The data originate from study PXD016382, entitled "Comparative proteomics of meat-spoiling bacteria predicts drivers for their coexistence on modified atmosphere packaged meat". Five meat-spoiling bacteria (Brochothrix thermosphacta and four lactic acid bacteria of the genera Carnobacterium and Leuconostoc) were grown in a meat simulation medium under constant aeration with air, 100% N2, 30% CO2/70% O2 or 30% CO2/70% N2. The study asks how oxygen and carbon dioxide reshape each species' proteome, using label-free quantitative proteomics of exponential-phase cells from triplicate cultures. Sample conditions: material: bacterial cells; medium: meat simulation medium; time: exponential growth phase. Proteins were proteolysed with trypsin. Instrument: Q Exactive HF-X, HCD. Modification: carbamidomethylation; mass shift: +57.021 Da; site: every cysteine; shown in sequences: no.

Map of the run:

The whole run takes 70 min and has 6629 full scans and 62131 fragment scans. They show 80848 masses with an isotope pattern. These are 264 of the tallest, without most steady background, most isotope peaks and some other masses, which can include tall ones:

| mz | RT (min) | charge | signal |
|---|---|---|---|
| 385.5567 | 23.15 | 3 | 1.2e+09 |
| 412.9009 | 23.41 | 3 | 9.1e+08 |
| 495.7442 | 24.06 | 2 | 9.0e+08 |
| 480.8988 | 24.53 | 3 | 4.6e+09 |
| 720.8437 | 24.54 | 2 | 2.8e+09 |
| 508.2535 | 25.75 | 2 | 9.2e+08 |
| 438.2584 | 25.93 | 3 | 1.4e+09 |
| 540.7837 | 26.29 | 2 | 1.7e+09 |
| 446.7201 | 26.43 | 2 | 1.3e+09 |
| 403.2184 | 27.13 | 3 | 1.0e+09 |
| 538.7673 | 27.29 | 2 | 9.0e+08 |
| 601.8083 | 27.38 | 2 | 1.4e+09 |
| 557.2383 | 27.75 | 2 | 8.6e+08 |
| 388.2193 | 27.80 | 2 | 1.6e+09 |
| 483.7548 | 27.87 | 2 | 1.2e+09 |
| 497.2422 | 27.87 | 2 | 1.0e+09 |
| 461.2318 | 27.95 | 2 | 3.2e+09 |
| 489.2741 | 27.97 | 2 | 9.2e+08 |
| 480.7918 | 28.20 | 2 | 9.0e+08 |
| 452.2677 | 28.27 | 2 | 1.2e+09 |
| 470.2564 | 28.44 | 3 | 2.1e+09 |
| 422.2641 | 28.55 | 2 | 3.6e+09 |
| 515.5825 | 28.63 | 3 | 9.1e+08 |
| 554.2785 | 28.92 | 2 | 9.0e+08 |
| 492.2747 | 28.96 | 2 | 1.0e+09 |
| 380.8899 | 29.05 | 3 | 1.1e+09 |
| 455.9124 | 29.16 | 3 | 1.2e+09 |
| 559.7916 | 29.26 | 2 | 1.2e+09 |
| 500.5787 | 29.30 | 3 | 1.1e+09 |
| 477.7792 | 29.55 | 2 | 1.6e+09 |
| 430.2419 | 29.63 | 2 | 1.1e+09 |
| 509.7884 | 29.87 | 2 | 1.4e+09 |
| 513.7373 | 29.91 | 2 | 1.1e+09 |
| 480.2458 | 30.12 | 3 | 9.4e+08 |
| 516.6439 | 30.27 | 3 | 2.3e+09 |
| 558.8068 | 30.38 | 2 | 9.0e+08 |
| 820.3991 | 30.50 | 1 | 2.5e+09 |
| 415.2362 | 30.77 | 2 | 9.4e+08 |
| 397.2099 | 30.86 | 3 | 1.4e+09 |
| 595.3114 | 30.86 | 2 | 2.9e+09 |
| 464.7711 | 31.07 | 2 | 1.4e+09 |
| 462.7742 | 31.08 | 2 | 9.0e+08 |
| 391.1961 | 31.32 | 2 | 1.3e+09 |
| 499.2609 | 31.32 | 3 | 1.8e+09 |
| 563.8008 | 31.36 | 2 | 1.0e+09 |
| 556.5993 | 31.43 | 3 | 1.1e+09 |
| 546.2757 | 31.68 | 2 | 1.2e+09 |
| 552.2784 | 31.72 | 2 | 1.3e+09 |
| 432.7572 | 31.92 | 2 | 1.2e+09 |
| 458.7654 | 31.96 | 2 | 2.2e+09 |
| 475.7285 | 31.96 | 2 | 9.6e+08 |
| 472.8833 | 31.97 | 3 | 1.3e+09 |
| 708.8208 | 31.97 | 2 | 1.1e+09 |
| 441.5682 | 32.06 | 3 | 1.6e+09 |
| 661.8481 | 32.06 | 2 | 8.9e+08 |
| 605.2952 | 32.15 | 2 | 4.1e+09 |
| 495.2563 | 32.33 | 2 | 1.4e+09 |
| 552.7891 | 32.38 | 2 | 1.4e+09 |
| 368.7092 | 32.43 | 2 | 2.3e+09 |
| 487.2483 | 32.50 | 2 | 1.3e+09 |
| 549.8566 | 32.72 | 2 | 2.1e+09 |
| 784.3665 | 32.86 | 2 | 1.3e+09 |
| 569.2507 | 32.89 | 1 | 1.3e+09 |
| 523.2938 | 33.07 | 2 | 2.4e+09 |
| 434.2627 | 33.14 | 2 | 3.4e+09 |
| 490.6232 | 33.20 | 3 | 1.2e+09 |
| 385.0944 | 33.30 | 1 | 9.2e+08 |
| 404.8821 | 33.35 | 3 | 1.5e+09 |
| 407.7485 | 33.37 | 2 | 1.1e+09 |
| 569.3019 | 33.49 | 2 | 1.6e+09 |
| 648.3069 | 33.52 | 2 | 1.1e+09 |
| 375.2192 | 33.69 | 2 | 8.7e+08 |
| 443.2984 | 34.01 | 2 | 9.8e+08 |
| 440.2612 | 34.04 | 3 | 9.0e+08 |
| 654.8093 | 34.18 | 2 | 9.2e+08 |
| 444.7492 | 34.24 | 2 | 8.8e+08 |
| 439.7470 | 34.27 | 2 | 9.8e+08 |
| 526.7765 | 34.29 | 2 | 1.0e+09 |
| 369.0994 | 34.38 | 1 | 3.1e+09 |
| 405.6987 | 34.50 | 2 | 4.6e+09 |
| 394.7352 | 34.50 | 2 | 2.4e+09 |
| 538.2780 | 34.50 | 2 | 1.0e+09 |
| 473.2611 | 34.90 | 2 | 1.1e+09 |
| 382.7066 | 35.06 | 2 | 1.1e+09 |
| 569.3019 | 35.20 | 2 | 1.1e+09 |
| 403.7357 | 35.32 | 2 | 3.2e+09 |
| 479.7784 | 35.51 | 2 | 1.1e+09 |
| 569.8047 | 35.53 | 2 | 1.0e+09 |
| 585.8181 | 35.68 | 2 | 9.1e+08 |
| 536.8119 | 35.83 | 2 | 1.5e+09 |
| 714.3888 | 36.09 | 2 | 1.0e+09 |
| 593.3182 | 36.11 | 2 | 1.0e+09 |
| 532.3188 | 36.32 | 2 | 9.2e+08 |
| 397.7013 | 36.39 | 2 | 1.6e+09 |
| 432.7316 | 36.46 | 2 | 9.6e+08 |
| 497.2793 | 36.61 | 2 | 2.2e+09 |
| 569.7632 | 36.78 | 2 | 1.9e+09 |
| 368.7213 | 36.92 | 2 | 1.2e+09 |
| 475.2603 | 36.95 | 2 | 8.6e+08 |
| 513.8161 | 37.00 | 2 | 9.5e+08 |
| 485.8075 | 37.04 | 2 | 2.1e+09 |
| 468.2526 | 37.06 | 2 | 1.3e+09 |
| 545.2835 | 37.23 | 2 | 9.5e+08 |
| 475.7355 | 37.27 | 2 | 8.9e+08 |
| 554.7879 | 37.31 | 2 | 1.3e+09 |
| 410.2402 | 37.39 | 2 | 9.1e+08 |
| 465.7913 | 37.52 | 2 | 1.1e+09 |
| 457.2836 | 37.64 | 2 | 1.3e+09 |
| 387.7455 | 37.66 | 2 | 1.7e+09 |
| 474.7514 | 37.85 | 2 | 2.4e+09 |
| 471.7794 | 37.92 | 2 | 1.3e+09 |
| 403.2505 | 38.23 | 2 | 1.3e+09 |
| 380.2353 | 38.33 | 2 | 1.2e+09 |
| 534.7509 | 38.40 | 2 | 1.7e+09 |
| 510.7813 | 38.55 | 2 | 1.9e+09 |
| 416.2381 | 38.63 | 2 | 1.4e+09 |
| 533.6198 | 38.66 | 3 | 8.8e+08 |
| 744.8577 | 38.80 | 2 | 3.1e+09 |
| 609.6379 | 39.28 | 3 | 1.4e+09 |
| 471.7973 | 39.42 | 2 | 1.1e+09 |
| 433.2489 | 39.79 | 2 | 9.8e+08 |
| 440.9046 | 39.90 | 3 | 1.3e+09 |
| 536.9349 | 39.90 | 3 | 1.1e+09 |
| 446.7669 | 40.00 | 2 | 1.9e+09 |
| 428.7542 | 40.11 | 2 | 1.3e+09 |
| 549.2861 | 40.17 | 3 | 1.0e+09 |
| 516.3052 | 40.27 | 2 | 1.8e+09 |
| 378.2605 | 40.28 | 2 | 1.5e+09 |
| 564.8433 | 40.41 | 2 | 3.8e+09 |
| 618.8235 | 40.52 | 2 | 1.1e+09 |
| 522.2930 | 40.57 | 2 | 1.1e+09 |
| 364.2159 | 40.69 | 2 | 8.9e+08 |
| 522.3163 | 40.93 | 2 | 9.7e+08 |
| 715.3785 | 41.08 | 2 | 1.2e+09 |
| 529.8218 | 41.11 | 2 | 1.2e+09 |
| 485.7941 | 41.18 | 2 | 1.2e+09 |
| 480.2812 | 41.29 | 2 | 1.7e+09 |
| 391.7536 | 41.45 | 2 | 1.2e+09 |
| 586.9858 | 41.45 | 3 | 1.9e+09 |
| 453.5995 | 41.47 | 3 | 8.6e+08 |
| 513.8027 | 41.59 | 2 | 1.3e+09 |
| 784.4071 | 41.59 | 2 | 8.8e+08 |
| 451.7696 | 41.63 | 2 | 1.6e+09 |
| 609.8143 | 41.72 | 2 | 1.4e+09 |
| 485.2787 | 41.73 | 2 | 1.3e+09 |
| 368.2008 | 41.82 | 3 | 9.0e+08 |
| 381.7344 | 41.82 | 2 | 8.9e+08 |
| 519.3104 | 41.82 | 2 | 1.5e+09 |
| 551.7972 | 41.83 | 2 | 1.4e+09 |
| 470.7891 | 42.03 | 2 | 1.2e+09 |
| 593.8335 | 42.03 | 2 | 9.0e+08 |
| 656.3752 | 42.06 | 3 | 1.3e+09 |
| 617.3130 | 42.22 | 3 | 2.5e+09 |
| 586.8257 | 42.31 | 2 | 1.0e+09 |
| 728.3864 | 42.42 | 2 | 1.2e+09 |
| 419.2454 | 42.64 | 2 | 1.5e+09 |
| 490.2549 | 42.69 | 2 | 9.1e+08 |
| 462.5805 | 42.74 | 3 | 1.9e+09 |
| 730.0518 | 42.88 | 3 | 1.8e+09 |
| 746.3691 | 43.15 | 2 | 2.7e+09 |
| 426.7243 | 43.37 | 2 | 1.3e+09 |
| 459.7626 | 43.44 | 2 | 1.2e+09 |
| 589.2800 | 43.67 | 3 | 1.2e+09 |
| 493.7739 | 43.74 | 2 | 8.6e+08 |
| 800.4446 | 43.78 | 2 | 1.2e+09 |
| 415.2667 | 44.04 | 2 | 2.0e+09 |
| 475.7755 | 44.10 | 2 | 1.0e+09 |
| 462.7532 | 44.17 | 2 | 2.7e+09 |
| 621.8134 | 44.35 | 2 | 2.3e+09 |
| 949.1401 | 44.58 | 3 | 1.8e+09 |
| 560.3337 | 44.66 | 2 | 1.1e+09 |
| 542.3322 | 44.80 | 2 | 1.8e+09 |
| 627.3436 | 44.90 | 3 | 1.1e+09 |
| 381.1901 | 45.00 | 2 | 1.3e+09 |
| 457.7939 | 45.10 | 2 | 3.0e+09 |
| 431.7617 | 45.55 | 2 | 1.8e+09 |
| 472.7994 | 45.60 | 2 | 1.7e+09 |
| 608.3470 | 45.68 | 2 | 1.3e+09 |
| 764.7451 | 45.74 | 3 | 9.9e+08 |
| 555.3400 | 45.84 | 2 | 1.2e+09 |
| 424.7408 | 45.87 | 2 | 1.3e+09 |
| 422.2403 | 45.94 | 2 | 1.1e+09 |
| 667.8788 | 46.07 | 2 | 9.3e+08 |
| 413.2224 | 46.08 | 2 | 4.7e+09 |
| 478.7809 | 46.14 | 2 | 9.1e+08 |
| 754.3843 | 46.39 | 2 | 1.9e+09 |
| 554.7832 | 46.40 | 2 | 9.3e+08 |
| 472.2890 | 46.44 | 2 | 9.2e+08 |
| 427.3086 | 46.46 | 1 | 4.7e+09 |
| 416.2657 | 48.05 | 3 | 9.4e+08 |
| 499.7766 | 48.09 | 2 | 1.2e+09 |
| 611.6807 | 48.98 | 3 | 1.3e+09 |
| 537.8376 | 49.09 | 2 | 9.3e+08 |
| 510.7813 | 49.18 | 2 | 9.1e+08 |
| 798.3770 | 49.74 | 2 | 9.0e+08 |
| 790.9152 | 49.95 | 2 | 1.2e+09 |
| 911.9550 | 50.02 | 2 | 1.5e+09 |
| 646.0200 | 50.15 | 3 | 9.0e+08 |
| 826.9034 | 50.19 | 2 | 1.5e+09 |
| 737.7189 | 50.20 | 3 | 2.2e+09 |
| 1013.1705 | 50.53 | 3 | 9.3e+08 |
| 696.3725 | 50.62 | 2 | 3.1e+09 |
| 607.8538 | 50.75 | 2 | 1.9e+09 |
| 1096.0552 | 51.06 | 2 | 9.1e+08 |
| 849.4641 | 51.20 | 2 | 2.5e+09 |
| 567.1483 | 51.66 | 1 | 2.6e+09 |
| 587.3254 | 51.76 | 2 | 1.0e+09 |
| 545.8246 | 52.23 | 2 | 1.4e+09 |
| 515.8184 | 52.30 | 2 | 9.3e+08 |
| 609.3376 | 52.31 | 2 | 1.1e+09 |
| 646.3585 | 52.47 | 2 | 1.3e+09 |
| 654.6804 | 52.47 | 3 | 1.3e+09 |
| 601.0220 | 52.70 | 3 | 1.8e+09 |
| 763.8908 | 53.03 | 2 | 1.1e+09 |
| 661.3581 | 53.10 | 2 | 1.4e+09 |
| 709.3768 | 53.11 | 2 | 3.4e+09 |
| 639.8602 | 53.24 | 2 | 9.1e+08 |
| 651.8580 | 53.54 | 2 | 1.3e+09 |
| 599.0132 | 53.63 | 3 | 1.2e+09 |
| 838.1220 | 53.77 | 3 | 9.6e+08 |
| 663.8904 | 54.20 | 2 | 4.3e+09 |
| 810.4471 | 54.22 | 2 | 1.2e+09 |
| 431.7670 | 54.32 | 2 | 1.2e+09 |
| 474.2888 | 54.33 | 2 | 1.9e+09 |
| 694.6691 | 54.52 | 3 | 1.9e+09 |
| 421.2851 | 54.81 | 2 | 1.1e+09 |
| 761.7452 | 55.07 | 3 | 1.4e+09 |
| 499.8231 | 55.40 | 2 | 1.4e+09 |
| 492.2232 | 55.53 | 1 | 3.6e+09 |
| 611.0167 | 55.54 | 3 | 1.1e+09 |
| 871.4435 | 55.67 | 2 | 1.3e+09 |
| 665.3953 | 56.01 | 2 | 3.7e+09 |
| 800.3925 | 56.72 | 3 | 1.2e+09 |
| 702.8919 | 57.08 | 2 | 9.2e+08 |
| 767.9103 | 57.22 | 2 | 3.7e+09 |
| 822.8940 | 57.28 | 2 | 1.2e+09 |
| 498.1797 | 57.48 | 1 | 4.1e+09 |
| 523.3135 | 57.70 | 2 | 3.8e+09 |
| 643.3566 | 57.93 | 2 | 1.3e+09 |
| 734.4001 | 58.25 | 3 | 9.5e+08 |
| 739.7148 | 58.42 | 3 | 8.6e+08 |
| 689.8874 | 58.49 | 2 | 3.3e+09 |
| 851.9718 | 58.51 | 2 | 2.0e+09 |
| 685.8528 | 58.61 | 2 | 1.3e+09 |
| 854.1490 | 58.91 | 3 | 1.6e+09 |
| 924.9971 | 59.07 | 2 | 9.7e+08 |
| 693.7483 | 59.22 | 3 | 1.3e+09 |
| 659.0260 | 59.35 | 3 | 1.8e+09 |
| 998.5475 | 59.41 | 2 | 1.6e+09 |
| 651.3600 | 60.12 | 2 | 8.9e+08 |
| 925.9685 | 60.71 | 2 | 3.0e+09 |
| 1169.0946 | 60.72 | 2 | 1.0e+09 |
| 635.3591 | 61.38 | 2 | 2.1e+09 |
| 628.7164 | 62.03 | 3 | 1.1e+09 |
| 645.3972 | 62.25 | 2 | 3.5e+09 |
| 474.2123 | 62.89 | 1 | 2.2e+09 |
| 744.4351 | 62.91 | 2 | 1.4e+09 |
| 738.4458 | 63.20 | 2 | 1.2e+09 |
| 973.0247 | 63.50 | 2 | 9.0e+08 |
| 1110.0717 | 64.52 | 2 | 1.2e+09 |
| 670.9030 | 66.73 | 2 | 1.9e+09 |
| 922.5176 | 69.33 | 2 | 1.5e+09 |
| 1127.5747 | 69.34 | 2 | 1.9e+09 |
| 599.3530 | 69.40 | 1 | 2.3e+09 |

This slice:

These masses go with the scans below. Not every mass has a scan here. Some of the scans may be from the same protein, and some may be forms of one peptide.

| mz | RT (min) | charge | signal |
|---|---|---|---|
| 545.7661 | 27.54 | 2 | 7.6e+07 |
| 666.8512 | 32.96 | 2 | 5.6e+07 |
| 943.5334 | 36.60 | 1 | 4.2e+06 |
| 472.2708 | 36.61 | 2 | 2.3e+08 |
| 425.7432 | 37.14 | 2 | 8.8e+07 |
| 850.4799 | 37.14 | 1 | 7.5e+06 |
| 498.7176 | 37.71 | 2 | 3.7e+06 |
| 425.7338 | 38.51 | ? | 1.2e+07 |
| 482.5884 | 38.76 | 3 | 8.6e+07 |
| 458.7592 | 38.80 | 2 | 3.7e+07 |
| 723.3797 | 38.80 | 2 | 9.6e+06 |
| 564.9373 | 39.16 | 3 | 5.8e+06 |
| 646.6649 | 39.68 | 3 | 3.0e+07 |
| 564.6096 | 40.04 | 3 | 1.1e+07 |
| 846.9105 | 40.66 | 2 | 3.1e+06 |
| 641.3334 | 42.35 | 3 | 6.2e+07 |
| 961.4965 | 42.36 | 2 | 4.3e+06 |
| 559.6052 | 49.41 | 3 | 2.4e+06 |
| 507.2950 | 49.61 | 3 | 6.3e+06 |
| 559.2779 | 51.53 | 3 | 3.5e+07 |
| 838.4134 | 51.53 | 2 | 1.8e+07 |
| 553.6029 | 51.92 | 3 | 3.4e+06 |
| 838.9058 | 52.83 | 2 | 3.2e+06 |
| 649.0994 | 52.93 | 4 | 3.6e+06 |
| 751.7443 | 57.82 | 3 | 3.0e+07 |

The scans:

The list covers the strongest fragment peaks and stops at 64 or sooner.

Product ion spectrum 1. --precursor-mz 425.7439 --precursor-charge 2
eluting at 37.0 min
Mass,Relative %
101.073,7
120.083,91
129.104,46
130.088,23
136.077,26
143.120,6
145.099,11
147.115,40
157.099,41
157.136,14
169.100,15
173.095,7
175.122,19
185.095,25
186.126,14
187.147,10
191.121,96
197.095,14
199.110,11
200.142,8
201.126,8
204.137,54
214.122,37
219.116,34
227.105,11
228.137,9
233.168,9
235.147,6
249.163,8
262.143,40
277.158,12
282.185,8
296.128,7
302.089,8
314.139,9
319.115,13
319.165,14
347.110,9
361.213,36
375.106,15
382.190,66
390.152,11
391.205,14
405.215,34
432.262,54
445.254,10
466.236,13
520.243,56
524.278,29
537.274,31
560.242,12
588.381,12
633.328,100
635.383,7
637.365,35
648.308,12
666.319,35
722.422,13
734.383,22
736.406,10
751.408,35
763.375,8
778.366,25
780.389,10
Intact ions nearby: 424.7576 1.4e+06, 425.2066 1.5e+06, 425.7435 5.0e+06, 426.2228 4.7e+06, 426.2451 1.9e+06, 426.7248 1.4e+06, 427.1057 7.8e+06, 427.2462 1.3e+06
Rank 1: VNLYVDK
How sure: 99%
Identified fragments:
129.104: y1-H2O
130.088: y1-NH3
136.077: immonium Y
147.115: y1
186.126: a2
197.095: b2-NH3
214.122: b2
262.143: y2
361.213: y3
391.205: NLY internal
524.278: y4
637.365: y5
734.383: y6-NH3
751.408: y6

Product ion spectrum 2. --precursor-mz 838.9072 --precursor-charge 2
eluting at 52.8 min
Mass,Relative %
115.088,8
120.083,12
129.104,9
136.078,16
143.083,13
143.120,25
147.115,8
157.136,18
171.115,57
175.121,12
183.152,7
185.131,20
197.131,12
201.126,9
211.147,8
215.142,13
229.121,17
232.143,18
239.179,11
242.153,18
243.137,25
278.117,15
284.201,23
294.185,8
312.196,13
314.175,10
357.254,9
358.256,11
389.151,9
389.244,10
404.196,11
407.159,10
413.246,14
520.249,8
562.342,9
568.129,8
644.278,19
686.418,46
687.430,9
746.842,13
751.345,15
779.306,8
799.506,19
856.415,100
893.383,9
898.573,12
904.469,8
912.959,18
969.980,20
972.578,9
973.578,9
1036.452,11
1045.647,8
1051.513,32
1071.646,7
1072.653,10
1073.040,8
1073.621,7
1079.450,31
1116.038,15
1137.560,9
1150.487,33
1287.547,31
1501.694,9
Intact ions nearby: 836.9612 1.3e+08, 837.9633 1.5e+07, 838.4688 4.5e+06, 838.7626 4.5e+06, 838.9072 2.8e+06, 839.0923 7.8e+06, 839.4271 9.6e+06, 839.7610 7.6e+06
Rank 1: AIIDEVEKEMN(deam)GDGR
How sure: 80%
Identified fragments:
157.136: a2
175.121: y1
185.131: b2
232.143: y2
404.196: y4
413.246: b4
746.842: y13(2+)
779.306: y7
1036.452: y9

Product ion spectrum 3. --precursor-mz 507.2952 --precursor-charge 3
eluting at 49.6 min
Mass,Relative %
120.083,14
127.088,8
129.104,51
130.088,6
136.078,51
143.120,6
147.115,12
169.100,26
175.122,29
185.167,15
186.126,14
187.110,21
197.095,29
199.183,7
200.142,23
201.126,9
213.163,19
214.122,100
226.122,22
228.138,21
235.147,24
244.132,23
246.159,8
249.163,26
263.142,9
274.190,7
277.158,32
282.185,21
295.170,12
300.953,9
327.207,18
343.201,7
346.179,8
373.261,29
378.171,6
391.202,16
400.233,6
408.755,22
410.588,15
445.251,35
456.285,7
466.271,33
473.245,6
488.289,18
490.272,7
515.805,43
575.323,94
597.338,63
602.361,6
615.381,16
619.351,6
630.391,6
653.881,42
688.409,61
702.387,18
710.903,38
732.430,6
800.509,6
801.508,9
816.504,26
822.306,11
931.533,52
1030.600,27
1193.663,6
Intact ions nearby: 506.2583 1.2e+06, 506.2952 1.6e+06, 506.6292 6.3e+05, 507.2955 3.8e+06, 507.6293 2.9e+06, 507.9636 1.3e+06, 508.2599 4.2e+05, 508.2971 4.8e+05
Against scan 1, the neutral mass is about 669.39 Da heavier. Recurring here: scan 1's b2. Shifted by that mass: scan 1's y1 to 816.504 (y7 here), y2 to 931.533 (y8 here), y3 to 1030.600 (y9 here), y4 to 1193.663 (y10 here).
Rank 1: VNLYVDKISDVVR
How sure: 99%
Identified fragments:
136.078: immonium Y
175.122: y1
186.126: a2
197.095: b2-NH3
200.142: NL-CO internal
201.126: IS internal
214.122: b2
228.138: NL internal
235.147: YV-CO internal
244.132: DK internal
249.163: LY-CO internal
263.142: YV internal
274.190: y2
277.158: LY internal
327.207: b3
343.201: VDK internal
373.261: y3
378.171: YVD internal
391.202: NLY internal
408.755: y7(2+)
456.285: VDKI internal
466.271: y8(2+)
473.245: b4-NH3
488.289: y4
490.272: b4
515.805: y9(2+)
575.323: y5
597.338: y10(2+)
653.881: y11(2+)
688.409: y6
702.387: y12-NH3(2+)
710.903: y12(2+)
816.504: y7
931.533: y8
1030.600: y9
1193.663: y10

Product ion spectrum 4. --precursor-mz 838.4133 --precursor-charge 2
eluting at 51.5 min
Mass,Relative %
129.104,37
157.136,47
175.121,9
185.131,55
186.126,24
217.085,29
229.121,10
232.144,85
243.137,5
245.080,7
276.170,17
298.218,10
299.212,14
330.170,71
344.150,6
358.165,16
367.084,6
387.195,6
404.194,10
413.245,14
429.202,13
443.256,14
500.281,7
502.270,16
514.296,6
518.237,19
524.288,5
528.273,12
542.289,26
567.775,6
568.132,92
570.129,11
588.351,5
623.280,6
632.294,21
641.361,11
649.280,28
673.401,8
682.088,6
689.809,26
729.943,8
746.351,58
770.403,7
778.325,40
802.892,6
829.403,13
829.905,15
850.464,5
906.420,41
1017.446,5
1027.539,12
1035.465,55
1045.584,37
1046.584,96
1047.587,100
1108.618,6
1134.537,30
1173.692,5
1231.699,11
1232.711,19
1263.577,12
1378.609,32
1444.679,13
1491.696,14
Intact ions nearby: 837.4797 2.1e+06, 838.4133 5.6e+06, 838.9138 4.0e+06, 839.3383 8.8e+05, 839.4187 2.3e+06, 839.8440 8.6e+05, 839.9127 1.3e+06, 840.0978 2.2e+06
Rank 1: AIIDEVEKEMNGDGR
How sure: 99%
Identified fragments:
157.136: a2
175.121: y1
185.131: b2
217.085: DE-CO internal
229.121: ID internal
232.144: y2
245.080: DE internal
298.218: b3
344.150: DEV internal
358.165: IDE internal
387.195: EKE internal
404.194: y4
413.245: b4
514.296: a5
518.237: y5
542.289: b5
567.775: y10(2+)
632.294: y11(2+)
641.361: b6
649.280: y6
689.809: y12(2+)
746.351: y13(2+)
770.403: b7
778.325: y7
802.892: y14(2+)
829.403: prec-H2O(2+)
829.905: prec-NH3(2+)
906.420: y8
1027.539: b9
1035.465: y9
1134.537: y10
1263.577: y11
1378.609: y12
1444.679: b13
1491.696: y13

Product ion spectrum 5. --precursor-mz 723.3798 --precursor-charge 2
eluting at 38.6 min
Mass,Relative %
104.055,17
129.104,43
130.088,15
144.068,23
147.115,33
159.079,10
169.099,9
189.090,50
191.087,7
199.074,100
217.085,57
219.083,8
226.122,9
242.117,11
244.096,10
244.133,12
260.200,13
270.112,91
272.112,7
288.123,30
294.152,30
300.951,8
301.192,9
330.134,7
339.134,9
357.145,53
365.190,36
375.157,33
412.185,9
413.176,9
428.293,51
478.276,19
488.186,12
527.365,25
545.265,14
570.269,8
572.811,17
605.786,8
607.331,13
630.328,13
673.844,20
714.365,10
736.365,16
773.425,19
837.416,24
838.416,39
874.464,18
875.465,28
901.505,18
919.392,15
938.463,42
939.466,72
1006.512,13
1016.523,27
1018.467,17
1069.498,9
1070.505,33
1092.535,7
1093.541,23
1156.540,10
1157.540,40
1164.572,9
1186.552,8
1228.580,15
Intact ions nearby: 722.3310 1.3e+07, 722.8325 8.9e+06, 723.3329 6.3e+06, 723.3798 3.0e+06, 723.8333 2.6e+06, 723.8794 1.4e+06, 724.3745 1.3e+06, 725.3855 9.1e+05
Rank 1: VSDKDGAMDVPAIK
How sure: 99%
Identified fragments:
104.055: immonium M
129.104: y1-H2O
130.088: y1-NH3
147.115: y1
169.099: b2-H2O
244.096: DGA internal
260.200: y2
428.293: y4
527.365: y5
545.265: b5
572.811: y11(2+)
630.328: y12(2+)
673.844: y13(2+)
919.392: b9
1016.523: y10
1018.467: b10
1186.552: b12
Apparently also in the isolation window: DTASMTTEELAM(ox)K (2+), giving b2 217.085, b3 288.123, y2 294.152, y3 365.190, b4 375.157, y4 478.276, y6 736.365, y7 837.416, y8 938.463, y10 1156.540

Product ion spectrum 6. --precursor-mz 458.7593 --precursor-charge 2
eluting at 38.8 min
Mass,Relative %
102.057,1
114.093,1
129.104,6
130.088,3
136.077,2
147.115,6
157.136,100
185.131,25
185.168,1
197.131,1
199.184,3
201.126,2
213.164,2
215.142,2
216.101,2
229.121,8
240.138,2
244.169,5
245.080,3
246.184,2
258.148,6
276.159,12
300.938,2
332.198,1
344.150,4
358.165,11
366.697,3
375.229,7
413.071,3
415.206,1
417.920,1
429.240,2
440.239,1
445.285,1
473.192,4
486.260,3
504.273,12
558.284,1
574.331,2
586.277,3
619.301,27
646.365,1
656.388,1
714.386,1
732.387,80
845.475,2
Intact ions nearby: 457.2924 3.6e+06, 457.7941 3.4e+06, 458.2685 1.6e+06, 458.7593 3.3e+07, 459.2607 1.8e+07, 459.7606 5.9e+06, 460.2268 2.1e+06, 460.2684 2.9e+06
Against scan 4, the neutral mass is about 759.31 Da lighter. The peaks in common include scan 4's b2. Moved by the same mass: scan 4's y8 to 147.115 (y1 here), y9 to 276.159 (y2 here), y10 to 375.229 (y3 here), y11 to 504.273 (y4 here), y12 to 619.301 (y5 here).
Rank 1: AIIDEVEK
How sure: 99%
Identified fragments:
102.057: immonium E
129.104: y1-H2O
130.088: y1-NH3
147.115: y1
157.136: a2
185.131: b2
201.126: ID-CO internal
229.121: ID internal
245.080: DE internal
258.148: y2-H2O
276.159: y2
344.150: DEV internal
358.165: IDE internal
366.697: y6(2+)
375.229: y3
473.192: DEVE internal
486.260: y4-H2O
504.273: y4
619.301: y5
732.387: y6
845.475: y7

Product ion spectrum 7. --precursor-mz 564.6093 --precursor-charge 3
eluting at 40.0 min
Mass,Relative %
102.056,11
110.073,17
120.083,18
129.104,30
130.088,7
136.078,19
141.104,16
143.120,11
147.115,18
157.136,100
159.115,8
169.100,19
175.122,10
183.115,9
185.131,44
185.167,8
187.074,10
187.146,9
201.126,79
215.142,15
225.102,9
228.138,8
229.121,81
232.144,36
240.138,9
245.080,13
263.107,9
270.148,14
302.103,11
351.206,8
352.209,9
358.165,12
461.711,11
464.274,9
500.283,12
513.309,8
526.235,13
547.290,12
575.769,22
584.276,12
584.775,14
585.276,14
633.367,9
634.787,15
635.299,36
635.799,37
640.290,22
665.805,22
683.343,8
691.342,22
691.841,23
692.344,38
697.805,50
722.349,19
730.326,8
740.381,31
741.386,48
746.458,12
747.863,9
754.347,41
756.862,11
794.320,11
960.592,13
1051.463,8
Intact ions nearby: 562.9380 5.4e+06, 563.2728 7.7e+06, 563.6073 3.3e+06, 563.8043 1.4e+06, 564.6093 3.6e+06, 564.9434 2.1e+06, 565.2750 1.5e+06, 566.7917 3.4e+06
Relative to scan 4, the neutral mass is about 15.99 Da heavier. Recurring here: scan 4's b2, y1 and y2. Moved by the same mass, divided by the ion's charge: that scan's y7 to 794.320, y9 to 1051.463, y10(2+) to 575.769, y11(2+) to 640.290, y12(2+) to 697.805.
Rank 1: AIIDEVEKEM(ox)NGDGR
How sure: 99%
Identified fragments:
102.056: immonium E
157.136: a2
175.122: y1
185.131: b2
232.144: y2
358.165: IDE internal
461.711: y8(2+)
526.235: y9(2+)
575.769: y10(2+)
640.290: y11(2+)
665.805: y12-CH4SO(2+)
697.805: y12(2+)
722.349: y13-CH4SO(2+)
730.326: y7-CH4SO
754.347: y13(2+)
794.320: y7
1051.463: y9

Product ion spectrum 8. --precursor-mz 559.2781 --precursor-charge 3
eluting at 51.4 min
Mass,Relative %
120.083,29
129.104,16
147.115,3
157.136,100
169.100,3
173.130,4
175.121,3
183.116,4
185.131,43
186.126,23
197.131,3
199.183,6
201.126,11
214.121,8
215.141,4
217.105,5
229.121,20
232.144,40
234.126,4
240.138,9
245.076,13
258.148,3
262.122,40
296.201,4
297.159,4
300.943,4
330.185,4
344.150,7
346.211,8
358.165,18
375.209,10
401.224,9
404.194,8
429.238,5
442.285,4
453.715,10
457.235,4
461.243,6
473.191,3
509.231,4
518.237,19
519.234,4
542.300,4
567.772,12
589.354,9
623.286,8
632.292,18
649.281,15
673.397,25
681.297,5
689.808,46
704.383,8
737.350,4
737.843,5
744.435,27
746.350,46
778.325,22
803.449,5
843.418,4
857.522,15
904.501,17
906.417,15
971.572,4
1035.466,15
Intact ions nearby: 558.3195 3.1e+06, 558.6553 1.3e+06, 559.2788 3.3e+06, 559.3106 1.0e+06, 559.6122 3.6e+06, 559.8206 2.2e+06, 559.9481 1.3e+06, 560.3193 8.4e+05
The same neutral mass as scan 4, at another charge and at about the same time. Recurring here: scan 4's y6, y7, y8, y9, y10(2+), y11(2+), y12(2+) and y13(2+).
Rank 1: AIIDEVEKEMNGDGR
How sure: 99%
Identified fragments:
157.136: a2
175.121: y1
185.131: b2
201.126: ID-CO internal
229.121: ID internal
232.144: y2
240.138: EK-H2O internal
258.148: EK internal
344.150: DEV internal
358.165: IDE internal
404.194: y4
453.715: y8(2+)
457.235: IDEV internal
473.191: DEVE internal
509.231: y9-H2O(2+)
518.237: y5
567.772: y10(2+)
623.286: y11-H2O(2+)
632.292: y11(2+)
649.281: y6
681.297: y12-NH3(2+)
689.808: y12(2+)
737.350: y13-H2O(2+)
737.843: y13-NH3(2+)
746.350: y13(2+)
778.325: y7
906.417: y8
1035.466: y9
Apparently also in the isolation window: FNLAIVDGAAK (2+), giving y1 147.115, b2 262.122, y4 346.211, b3 375.209, y5 461.243, y7 673.397, y8 744.435, y9 857.522

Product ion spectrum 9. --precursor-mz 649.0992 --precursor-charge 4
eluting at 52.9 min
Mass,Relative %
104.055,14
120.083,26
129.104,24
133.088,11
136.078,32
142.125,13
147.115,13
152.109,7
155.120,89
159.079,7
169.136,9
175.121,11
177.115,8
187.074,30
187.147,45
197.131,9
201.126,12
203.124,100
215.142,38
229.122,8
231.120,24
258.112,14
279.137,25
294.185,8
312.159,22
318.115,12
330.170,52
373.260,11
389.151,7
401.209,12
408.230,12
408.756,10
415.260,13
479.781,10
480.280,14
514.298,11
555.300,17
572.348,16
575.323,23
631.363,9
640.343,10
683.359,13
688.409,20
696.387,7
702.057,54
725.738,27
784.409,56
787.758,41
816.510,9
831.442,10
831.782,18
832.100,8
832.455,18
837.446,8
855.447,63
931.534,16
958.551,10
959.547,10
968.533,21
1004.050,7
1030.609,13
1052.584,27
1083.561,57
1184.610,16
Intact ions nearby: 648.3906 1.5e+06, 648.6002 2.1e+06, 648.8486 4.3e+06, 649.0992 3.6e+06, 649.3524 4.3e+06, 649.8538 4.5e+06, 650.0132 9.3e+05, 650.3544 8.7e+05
Rank 1: VMGEAPTEEKVNLYVDKISDVVR as its M+2 isotope
How sure: 98%
Identified fragments:
104.055: immonium M
136.078: immonium Y
175.121: y1
203.124: a2
231.120: b2
258.112: GEA internal
318.115: MGE internal
373.260: y3
401.209: SDVV internal
408.756: y7(2+)
575.323: y5
688.409: y6
702.057: y18(3+)
725.738: y19(3+)
787.758: y21(3+)
816.510: y7
831.442: y22(3+)
831.782: y22(3+)+i
931.534: y8
1004.050: y17(2+)
1030.609: y9
1052.584: y18(2+)

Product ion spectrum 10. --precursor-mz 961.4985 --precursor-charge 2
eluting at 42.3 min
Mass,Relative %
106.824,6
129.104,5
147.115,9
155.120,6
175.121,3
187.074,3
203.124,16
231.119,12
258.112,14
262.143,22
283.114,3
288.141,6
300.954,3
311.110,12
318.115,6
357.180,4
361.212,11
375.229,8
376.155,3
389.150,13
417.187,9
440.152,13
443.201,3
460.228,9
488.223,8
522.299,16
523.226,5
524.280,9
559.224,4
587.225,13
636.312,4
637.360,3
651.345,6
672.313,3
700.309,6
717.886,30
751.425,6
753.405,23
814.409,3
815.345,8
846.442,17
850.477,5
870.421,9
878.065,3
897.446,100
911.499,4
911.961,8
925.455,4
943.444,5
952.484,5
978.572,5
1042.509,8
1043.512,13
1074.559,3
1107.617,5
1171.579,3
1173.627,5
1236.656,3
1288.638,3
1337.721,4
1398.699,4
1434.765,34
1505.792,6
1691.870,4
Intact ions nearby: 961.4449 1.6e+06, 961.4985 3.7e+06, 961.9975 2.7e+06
Against scan 1, the neutral mass is about 1071.51 Da heavier. Recurring here: scan 1's y1, y2, y3, y4 and y5.
Rank 1: VMGEAPTEEKVNLYVDK
How sure: 99%
Identified fragments:
129.104: y1-H2O
147.115: y1
187.074: GE internal
203.124: a2
231.119: b2
258.112: GEA internal
262.143: y2
288.141: b3
318.115: MGE internal
361.212: y3
417.187: b4
460.228: a5
488.223: b5
524.280: y4
637.360: y5
717.886: y12(2+)
753.405: y13(2+)
846.442: y15(2+)
850.477: y7
911.961: y16(2+)
952.484: prec-H2O(2+)
978.572: y8
1107.617: y9
1171.579: b11
1236.656: y10
1337.721: y11
1398.699: b13
1434.765: y12
1505.792: y13
1691.870: y15

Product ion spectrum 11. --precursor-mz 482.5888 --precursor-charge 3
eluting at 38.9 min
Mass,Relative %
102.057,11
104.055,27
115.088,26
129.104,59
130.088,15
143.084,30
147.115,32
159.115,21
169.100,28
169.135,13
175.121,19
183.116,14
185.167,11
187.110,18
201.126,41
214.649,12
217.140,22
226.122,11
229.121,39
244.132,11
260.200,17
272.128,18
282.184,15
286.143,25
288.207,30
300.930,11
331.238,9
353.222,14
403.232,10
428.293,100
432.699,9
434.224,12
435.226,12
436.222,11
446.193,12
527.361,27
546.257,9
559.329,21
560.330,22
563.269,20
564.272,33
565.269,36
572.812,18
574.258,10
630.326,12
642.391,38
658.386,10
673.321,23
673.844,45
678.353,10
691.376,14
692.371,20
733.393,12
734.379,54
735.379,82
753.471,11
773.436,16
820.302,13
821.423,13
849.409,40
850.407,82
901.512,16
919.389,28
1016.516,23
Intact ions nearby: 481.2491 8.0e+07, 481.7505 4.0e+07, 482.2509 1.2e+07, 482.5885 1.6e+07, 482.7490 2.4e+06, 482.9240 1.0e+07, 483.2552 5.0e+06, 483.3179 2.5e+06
Same neutral mass as scan 5, in a different charge state and at about the same time. The peaks in common include that scan's y1, y2, y4, y5, y10, y11(2+), y12(2+) and y13(2+).
Rank 1: VSDKDGAMDVPAIK
How sure: 99%
Identified fragments:
104.055: immonium M
129.104: y1-H2O
130.088: y1-NH3
147.115: y1
159.115: a2
169.100: b2-H2O
187.110: b2
214.649: y4(2+)
260.200: y2
282.184: PAI internal
331.238: y3
428.293: y4
446.193: SDKD internal
527.361: y5
572.812: y11(2+)
630.326: y12(2+)
642.391: y6
673.321: b7
673.844: y13(2+)
773.436: y7
919.389: b9
1016.516: y10

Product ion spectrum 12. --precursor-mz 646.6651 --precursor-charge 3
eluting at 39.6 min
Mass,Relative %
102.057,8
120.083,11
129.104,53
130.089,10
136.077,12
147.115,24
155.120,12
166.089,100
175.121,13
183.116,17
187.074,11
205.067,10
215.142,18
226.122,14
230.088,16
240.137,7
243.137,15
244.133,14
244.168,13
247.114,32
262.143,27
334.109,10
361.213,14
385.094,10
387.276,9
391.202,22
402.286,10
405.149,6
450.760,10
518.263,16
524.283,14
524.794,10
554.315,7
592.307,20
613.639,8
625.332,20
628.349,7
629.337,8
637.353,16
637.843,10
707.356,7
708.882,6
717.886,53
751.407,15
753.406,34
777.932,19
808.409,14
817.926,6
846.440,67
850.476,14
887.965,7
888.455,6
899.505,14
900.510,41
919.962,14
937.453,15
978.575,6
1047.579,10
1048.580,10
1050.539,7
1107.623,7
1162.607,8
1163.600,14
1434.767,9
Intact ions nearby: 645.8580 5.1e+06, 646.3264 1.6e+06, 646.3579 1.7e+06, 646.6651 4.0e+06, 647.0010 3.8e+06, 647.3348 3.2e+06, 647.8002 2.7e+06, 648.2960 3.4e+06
Relative to scan 10, this peptide measures about 15.99 Da heavier. The peaks in common include that scan's y4, y7, y8, y9, y12, y12(2+), y13(2+) and y15(2+). Shifted by that mass, divided by the ion's charge: scan 10's b2 to 247.114, y16(2+) to 919.962.
Rank 1: VM(ox)GEAPTEEKVNLYVDK
How sure: 99%
Identified fragments:
102.057: immonium E
129.104: y1-H2O
130.089: y1-NH3
136.077: immonium Y
147.115: y1
183.116: b2-CH4SO
240.137: b3-CH4SO
244.133: y2-H2O
247.114: b2
262.143: y2
334.109: M(ox)GE internal
361.213: y3
391.202: NLY internal
405.149: M(ox)GEA internal
524.283: y4
554.315: y9(2+)
613.639: y16(3+)
625.332: prec-CH4SO(3+)
708.882: y12-H2O(2+)
717.886: y12(2+)
751.407: y6
753.406: y13(2+)
817.926: y14(2+)
846.440: y15(2+)
850.476: y7
919.962: y16(2+)
978.575: y8
1107.623: y9
1434.767: y12

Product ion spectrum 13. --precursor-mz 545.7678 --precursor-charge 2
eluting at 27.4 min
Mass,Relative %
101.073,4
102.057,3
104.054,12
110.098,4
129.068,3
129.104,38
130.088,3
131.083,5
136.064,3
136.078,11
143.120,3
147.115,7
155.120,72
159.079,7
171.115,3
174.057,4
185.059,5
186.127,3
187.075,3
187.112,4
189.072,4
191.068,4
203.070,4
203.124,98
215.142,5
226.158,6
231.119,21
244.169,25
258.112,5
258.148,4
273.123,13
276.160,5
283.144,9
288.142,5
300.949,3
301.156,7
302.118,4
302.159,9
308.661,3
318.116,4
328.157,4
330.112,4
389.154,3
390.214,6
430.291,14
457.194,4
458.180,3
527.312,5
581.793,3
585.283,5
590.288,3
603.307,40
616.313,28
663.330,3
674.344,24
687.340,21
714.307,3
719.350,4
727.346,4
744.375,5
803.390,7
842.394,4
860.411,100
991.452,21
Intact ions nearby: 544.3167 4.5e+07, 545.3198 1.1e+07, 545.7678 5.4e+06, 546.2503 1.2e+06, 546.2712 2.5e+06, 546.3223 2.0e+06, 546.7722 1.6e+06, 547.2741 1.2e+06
Against scan 10, the neutral mass is about 831.46 Da lighter. Recurring here: that scan's b2, b3 and y1. Shifted by that mass, divided by the ion's charge: scan 10's y9 to 276.160 (y2 here), y12 to 603.307 (y5 here), y12(2+) to 302.159 (y5(2+) here), y13 to 674.344 (y6 here), y15 to 860.411 (y8 here).
Rank 1: VMGEAPTEEK
How sure: 99%
Identified fragments:
102.057: immonium E
104.054: immonium M
129.104: y1-H2O
130.088: y1-NH3
147.115: y1
159.079: GE-CO internal
187.075: GE internal
189.072: MG internal
203.124: a2
231.119: b2
258.112: GEA internal
258.148: y2-H2O
276.160: y2
288.142: b3
302.159: y5(2+)
318.116: MGE internal
328.157: PTE internal
389.154: MGEA internal
585.283: b6
603.307: y5
674.344: y6
803.390: y7
842.394: y8-H2O
860.411: y8
991.452: y9

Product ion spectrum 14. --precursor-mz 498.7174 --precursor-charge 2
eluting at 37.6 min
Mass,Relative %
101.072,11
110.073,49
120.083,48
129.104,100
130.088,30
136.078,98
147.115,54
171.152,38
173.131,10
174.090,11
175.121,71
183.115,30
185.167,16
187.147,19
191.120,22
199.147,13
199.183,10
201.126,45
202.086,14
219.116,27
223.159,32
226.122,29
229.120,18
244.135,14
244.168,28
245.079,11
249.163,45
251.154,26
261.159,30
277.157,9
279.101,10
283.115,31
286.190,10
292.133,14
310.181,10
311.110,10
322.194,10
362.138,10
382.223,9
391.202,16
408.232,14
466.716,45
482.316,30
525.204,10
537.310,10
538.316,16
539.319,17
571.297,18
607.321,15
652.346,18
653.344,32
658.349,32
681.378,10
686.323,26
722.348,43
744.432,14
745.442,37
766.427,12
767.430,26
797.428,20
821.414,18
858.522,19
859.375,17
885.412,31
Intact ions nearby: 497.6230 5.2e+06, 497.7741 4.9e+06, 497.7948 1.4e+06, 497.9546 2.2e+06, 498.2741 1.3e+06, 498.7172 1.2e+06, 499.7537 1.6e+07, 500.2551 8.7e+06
Rank 1: M(ox)YDYFNK
How sure: 99%
Identified fragments:
120.083: immonium F
129.104: y1-H2O
130.088: y1-NH3
136.078: immonium Y
147.115: y1
244.135: y2-NH3
261.159: y2
283.115: a2
311.110: b2
362.138: b3-CH4SO
391.202: y3-NH3
408.232: y3
466.716: prec-CH4SO(2+)
525.204: b4-CH4SO
571.297: y4
686.323: y5

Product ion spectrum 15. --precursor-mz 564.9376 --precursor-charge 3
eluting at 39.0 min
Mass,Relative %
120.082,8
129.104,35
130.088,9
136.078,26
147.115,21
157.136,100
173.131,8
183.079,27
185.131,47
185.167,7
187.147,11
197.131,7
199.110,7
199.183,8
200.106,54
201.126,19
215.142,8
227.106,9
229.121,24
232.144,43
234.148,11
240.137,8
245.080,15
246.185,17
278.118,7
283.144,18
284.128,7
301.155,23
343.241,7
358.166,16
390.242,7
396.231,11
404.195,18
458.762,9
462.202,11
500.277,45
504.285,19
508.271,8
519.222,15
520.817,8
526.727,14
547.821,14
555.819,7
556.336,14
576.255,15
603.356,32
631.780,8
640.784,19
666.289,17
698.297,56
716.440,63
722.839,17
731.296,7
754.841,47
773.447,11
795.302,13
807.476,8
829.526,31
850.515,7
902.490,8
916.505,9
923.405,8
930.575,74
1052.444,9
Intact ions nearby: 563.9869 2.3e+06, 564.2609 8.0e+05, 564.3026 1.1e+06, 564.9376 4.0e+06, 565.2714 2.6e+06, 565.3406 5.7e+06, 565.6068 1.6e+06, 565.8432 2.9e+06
Relative to scan 7, this peptide measures about 0.98 Da heavier. The peaks in common include that scan's b2 and y2. Moved by the same mass, divided by the ion's charge: scan 7's y7 to 795.302, y8(2+) to 462.202, y9 to 1052.444, y9(2+) to 526.727, y10(2+) to 576.255.
Rank 1: AIIDEVEKEM(ox)N(deam)GDGR
How sure: 99%
Identified fragments:
157.136: a2
185.131: b2
232.144: y2
358.166: IDE internal
404.195: y4
462.202: y8(2+)
519.222: y5
526.727: y9(2+)
576.255: y10(2+)
631.780: y11-H2O(2+)
640.784: y11(2+)
698.297: y12(2+)
722.839: y13-CH4SO(2+)
754.841: y13(2+)
795.302: y7
923.405: y8
1052.444: y9

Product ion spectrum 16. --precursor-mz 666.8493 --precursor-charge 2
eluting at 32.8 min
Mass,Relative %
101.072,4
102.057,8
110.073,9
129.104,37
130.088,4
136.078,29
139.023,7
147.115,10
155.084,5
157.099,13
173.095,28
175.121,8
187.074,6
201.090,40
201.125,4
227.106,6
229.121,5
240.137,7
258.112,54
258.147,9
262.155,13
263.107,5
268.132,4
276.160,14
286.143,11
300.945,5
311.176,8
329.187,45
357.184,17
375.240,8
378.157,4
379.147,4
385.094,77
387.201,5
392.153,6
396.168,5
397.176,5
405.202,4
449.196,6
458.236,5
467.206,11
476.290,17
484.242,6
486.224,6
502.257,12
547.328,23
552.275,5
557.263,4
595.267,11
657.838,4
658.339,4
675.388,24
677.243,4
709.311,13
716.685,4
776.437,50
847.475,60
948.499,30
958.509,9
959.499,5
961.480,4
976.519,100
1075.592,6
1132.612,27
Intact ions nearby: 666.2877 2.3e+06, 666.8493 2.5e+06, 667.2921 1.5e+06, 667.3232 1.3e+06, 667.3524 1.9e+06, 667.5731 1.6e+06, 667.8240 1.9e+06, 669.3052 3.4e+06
Rank 1: AEGVEATQATISR
How sure: 99%
Identified fragments:
101.072: immonium Q
102.057: immonium E
129.104: GV-CO internal
157.099: GV internal
173.095: a2
175.121: y1
187.074: EG internal
201.090: b2
201.125: IS internal
229.121: VE internal
258.112: b3
262.155: y2
268.132: EGV-H2O internal
286.143: EGV internal
329.187: a4
357.184: b4
375.240: y3
476.290: y4
486.224: b5
547.328: y5
557.263: b6
658.339: prec-NH3(2+)
675.388: y6
776.437: y7
847.475: y8
958.509: y9-H2O
959.499: y9-NH3
976.519: y9
1075.592: y10
1132.612: y11

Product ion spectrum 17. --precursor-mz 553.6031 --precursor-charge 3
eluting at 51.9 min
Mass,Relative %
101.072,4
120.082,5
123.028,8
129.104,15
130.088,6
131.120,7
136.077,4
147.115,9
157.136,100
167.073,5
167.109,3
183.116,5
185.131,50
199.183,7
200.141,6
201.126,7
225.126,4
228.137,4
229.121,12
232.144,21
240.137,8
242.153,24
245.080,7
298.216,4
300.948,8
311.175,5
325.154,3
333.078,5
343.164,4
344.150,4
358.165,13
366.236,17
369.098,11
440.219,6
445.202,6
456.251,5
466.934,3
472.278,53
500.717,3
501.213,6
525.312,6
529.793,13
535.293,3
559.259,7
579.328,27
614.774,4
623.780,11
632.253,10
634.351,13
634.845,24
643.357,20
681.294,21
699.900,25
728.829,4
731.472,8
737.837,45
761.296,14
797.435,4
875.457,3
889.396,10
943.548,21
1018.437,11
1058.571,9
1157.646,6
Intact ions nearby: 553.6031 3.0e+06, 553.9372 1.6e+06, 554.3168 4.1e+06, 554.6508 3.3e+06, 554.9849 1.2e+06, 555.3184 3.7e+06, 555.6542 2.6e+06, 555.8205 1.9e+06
Compared with scan 4, this peptide measures about 17.02 Da lighter. Shared peaks include scan 4's b2, b3 and y2. Moved by the same mass: scan 4's y5 to 501.213, y6 to 632.253, y7 to 761.296, y8 to 889.396, y9 to 1018.437.
Rank 1: AIIDEVEKEMN(-nh3)GDGR
How sure: 70%
Identified fragments:
157.136: a2
185.131: b2
201.126: ID-CO internal
229.121: ID internal
232.144: y2
245.080: DE internal
298.216: b3
344.150: DEV internal
358.165: IDE internal
445.202: y8(2+)
500.717: y9-H2O(2+)
501.213: y5
559.259: y10(2+)
614.774: y11-H2O(2+)
623.780: y11(2+)
632.253: y6
681.294: y12(2+)
728.829: y13-H2O(2+)
737.837: y13(2+)
761.296: y7
889.396: y8
1018.437: y9

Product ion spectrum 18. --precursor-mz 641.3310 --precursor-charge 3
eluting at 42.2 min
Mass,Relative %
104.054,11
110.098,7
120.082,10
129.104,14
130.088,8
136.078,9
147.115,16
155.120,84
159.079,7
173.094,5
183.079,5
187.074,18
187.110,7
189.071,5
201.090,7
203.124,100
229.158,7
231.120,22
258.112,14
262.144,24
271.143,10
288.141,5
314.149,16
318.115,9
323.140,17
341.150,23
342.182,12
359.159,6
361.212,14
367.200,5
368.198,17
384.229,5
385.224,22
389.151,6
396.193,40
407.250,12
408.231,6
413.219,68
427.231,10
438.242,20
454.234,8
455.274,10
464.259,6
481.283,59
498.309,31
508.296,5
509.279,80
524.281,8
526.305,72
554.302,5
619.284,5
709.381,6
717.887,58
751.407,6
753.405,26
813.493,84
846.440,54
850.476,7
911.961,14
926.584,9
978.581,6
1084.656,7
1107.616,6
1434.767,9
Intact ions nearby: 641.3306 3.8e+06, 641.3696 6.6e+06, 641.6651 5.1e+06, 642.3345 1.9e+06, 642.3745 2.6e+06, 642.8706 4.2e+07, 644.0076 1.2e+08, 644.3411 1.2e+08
Same neutral mass as scan 10, at another charge and at about the same time. Shared peaks include scan 10's y7, y8, y9, y12, y12(2+), y13(2+), y15(2+) and y16(2+).
Rank 1: VMGEAPTEEKVNLYVDK
How sure: 99%
Identified fragments:
104.054: immonium M
129.104: y1-H2O
130.088: y1-NH3
136.078: immonium Y
147.115: y1
203.124: a2
231.120: b2
258.112: GEA internal
262.144: y2
288.141: b3
318.115: MGE internal
361.212: y3
367.200: y6-H2O(2+)
481.283: y8-NH3(2+)
524.281: y4
709.381: y12-NH3(2+)
717.887: y12(2+)
751.407: y6
753.405: y13(2+)
846.440: y15(2+)
850.476: y7
911.961: y16(2+)
978.581: y8
1107.616: y9
1434.767: y12

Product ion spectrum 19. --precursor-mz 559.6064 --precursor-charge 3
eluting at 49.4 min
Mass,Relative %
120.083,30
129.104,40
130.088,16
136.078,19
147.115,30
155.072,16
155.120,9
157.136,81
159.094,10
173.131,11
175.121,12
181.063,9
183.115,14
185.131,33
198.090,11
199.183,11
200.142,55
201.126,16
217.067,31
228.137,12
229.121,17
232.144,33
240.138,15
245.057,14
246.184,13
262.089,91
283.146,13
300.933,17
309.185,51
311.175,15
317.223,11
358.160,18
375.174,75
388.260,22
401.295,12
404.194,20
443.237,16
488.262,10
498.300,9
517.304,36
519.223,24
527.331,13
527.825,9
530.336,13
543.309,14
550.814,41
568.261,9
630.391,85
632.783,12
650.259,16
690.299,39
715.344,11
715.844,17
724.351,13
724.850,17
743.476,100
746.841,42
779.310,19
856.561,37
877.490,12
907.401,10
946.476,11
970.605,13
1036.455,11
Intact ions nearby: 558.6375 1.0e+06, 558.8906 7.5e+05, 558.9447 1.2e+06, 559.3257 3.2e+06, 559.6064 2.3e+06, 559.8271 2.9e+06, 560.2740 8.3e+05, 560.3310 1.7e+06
Against scan 8, this peptide measures about 0.98 Da heavier. Shared peaks include scan 8's b2, y1, y2 and y4. Shifted by that mass: that scan's y5 to 519.223, y6 to 650.259, y7 to 779.310, y8 to 907.401, y9 to 1036.455.
Rank 1: AIIDEVEKEMN(deam)GDGR
How sure: 99%
Identified fragments:
157.136: a2
175.121: y1
185.131: b2
232.144: y2
404.194: y4
519.223: y5
568.261: y10(2+)
632.783: y11(2+)
650.259: y6
690.299: y12(2+)
746.841: y13(2+)
779.310: y7
907.401: y8
1036.455: y9

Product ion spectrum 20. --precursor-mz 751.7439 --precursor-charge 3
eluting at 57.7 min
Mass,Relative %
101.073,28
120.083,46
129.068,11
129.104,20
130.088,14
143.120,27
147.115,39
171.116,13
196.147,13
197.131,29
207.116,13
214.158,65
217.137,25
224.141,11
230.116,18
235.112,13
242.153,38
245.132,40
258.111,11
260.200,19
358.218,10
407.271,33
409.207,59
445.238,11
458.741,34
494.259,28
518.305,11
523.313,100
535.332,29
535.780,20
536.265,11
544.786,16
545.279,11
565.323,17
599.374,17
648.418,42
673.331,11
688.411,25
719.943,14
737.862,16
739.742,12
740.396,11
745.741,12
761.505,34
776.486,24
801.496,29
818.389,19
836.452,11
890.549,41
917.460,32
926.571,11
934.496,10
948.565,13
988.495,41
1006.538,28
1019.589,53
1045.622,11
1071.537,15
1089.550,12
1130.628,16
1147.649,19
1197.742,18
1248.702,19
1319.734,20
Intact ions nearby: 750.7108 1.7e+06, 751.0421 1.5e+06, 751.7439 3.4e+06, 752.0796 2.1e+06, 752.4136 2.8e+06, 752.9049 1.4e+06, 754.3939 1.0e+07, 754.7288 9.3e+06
Rank 1: QIINNHDVATQEELLQFLK
How sure: 99%
Identified fragments:
101.073: a1
120.083: immonium F
129.104: y1-H2O
130.088: y1-NH3
143.120: VA-CO internal
147.115: y1
171.116: VA internal
214.158: a2
224.141: b2-H2O
230.116: TQ internal
242.153: b2
258.111: QE internal
260.200: y2
407.271: y3
409.207: b7-H2O(2+)
458.741: b8-H2O(2+)
494.259: b9-H2O(2+)
518.305: y4-NH3
535.332: y4
544.786: b10-H2O(2+)
545.279: b10-NH3(2+)
565.323: y9-H2O(2+)
648.418: y5
673.331: b12-H2O(2+)
737.862: b13-H2O(2+)
745.741: prec-H2O(3+)
761.505: y6
818.389: b7-NH3
890.549: y7
917.460: b8-NH3
934.496: b8
988.495: b9-NH3
1006.538: y17(2+)
1019.589: y8
1089.550: b10-NH3
1130.628: y9-NH3
1147.649: y9
1248.702: y10
1319.734: y11

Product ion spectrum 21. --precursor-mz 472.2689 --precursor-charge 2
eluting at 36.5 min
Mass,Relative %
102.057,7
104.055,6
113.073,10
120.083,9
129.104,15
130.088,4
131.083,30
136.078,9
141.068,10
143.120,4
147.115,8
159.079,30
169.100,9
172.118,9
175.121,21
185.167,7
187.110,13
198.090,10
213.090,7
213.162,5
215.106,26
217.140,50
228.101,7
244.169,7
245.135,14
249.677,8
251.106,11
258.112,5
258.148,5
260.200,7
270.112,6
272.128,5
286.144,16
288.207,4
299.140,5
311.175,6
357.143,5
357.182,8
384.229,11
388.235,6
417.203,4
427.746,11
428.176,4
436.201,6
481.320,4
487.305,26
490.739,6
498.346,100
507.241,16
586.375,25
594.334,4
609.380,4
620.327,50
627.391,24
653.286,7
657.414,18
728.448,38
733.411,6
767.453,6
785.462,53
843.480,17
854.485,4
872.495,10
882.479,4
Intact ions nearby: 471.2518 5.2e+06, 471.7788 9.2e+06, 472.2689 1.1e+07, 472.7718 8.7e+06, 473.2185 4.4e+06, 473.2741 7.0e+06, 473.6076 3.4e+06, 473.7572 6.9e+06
Rank 1: ASGTEPLLR
How sure: 99%
Identified fragments:
102.057: immonium E
131.083: a2
141.068: b2-H2O
159.079: b2
175.121: y1
198.090: b3-H2O
249.677: y4(2+)
288.207: y2
299.140: b4-H2O
384.229: y7-H2O(2+)
427.746: y8-H2O(2+)
481.320: y4-NH3
498.346: y4
609.380: y5-H2O
627.391: y5
767.453: y7-H2O
785.462: y7
854.485: y8-H2O
872.495: y8
Apparently also in the isolation window: VDAAVVNVR (2+), giving b2 215.106, b3 286.144, b4 357.182, y3 388.235, y4 487.305, y5 586.375, y6 657.414, y7 728.448, y8 843.480

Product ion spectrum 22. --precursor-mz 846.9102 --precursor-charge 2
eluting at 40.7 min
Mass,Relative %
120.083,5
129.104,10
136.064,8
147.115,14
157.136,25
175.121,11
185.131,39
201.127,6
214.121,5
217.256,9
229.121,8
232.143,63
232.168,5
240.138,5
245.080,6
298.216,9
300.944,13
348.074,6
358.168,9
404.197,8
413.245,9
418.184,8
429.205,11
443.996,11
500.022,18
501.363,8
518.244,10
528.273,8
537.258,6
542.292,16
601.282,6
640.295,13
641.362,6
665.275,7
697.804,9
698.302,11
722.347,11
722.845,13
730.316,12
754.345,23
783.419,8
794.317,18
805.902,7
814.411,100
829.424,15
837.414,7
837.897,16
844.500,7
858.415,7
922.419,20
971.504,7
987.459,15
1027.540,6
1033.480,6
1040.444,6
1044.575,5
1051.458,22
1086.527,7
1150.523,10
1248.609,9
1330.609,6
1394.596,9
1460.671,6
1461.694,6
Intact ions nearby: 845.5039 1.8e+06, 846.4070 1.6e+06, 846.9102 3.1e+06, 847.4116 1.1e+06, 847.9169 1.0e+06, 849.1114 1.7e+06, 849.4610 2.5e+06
Rank 1: AIIDEVEKEM(ox)NGDGR as its M+1 isotope
How sure: 99%
Identified fragments:
157.136: a2
175.121: y1
185.131: b2
201.127: ID-CO internal
229.121: ID internal
232.143: y2
245.080: DE internal
298.216: b3
358.168: IDE internal
404.197: y4
413.245: b4
518.244: y5
542.292: b5
640.295: y11(2+)
641.362: b6
665.275: y6
697.804: y12(2+)
698.302: y12(2+)+i
722.347: y13-CH4SO(2+)
722.845: y13-CH4SO(2+)+i
730.316: y7-CH4SO
754.345: y13(2+)
794.317: y7
814.411: prec-CH4SO(2+)
837.414: prec-H2O(2+)
837.897: prec-NH3(2+)
858.415: y8-CH4SO
922.419: y8
987.459: y9-CH4SO
1027.540: b9
1051.458: y9
1086.527: y10-CH4SO
1150.523: y10
1330.609: y12-CH4SO
1394.596: y12
1460.671: b13

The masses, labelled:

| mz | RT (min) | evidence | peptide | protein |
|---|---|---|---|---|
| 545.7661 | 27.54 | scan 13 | VMGEAPTEEK | glmM |
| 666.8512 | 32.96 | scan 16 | AEGVEATQATISR | argR |
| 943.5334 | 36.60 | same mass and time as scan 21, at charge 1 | ASGTEPLLR | glmM |
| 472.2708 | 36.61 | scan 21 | ASGTEPLLR | glmM |
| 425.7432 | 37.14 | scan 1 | VNLYVDK | glmM |
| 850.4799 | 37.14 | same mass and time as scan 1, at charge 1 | VNLYVDK | glmM |
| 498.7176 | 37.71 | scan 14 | M(ox)YDYFNK | argR |
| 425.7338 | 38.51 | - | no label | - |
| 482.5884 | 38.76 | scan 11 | VSDKDGAMDVPAIK | glmM |
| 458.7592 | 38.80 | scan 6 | AIIDEVEK | glmM |
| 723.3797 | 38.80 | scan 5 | VSDKDGAMDVPAIK | glmM |
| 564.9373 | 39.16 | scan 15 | AIIDEVEKEM(ox)N(deam)GDGR | glmM |
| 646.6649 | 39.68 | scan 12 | VM(ox)GEAPTEEKVNLYVDK | glmM |
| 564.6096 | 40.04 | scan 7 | AIIDEVEKEM(ox)NGDGR | glmM |
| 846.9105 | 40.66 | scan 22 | AIIDEVEKEM(ox)NGDGR as its M+1 isotope | glmM |
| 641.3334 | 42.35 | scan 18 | VMGEAPTEEKVNLYVDK | glmM |
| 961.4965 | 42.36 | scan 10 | VMGEAPTEEKVNLYVDK | glmM |
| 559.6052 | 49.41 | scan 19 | AIIDEVEKEMN(deam)GDGR | glmM |
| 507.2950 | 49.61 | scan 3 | VNLYVDKISDVVR | glmM |
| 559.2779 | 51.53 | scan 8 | AIIDEVEKEMNGDGR | glmM |
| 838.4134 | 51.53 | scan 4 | AIIDEVEKEMNGDGR | glmM |
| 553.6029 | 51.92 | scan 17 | AIIDEVEKEMN(-nh3)GDGR (uncertain) | glmM, if the peptide is right |
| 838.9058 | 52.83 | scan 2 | AIIDEVEKEMN(deam)GDGR (uncertain) | glmM, if the peptide is right |
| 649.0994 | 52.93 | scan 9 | VMGEAPTEEKVNLYVDKISDVVR as its M+2 isotope | glmM |
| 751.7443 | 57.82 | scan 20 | QIINNHDVATQEELLQFLK | argR |

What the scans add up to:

- Scans 1, 3, 4, 5, 6, 7, 8, 9, 10, 11, 12, 13, 15, 18, 19, 21 and 22: 9 peptides of Phosphoglucosamine mutase (glmM, A0AAW9JVI3). These scans cover residues 381-409 and 414-445 of its 452 residues. Scans 2 and 17 may belong here too.
- Scans 14, 16 and 20: 3 peptides of Arginine repressor (argR, A0AAW9K2H4). These scans cover residues 12-43 and 141-147 of its 151 residues.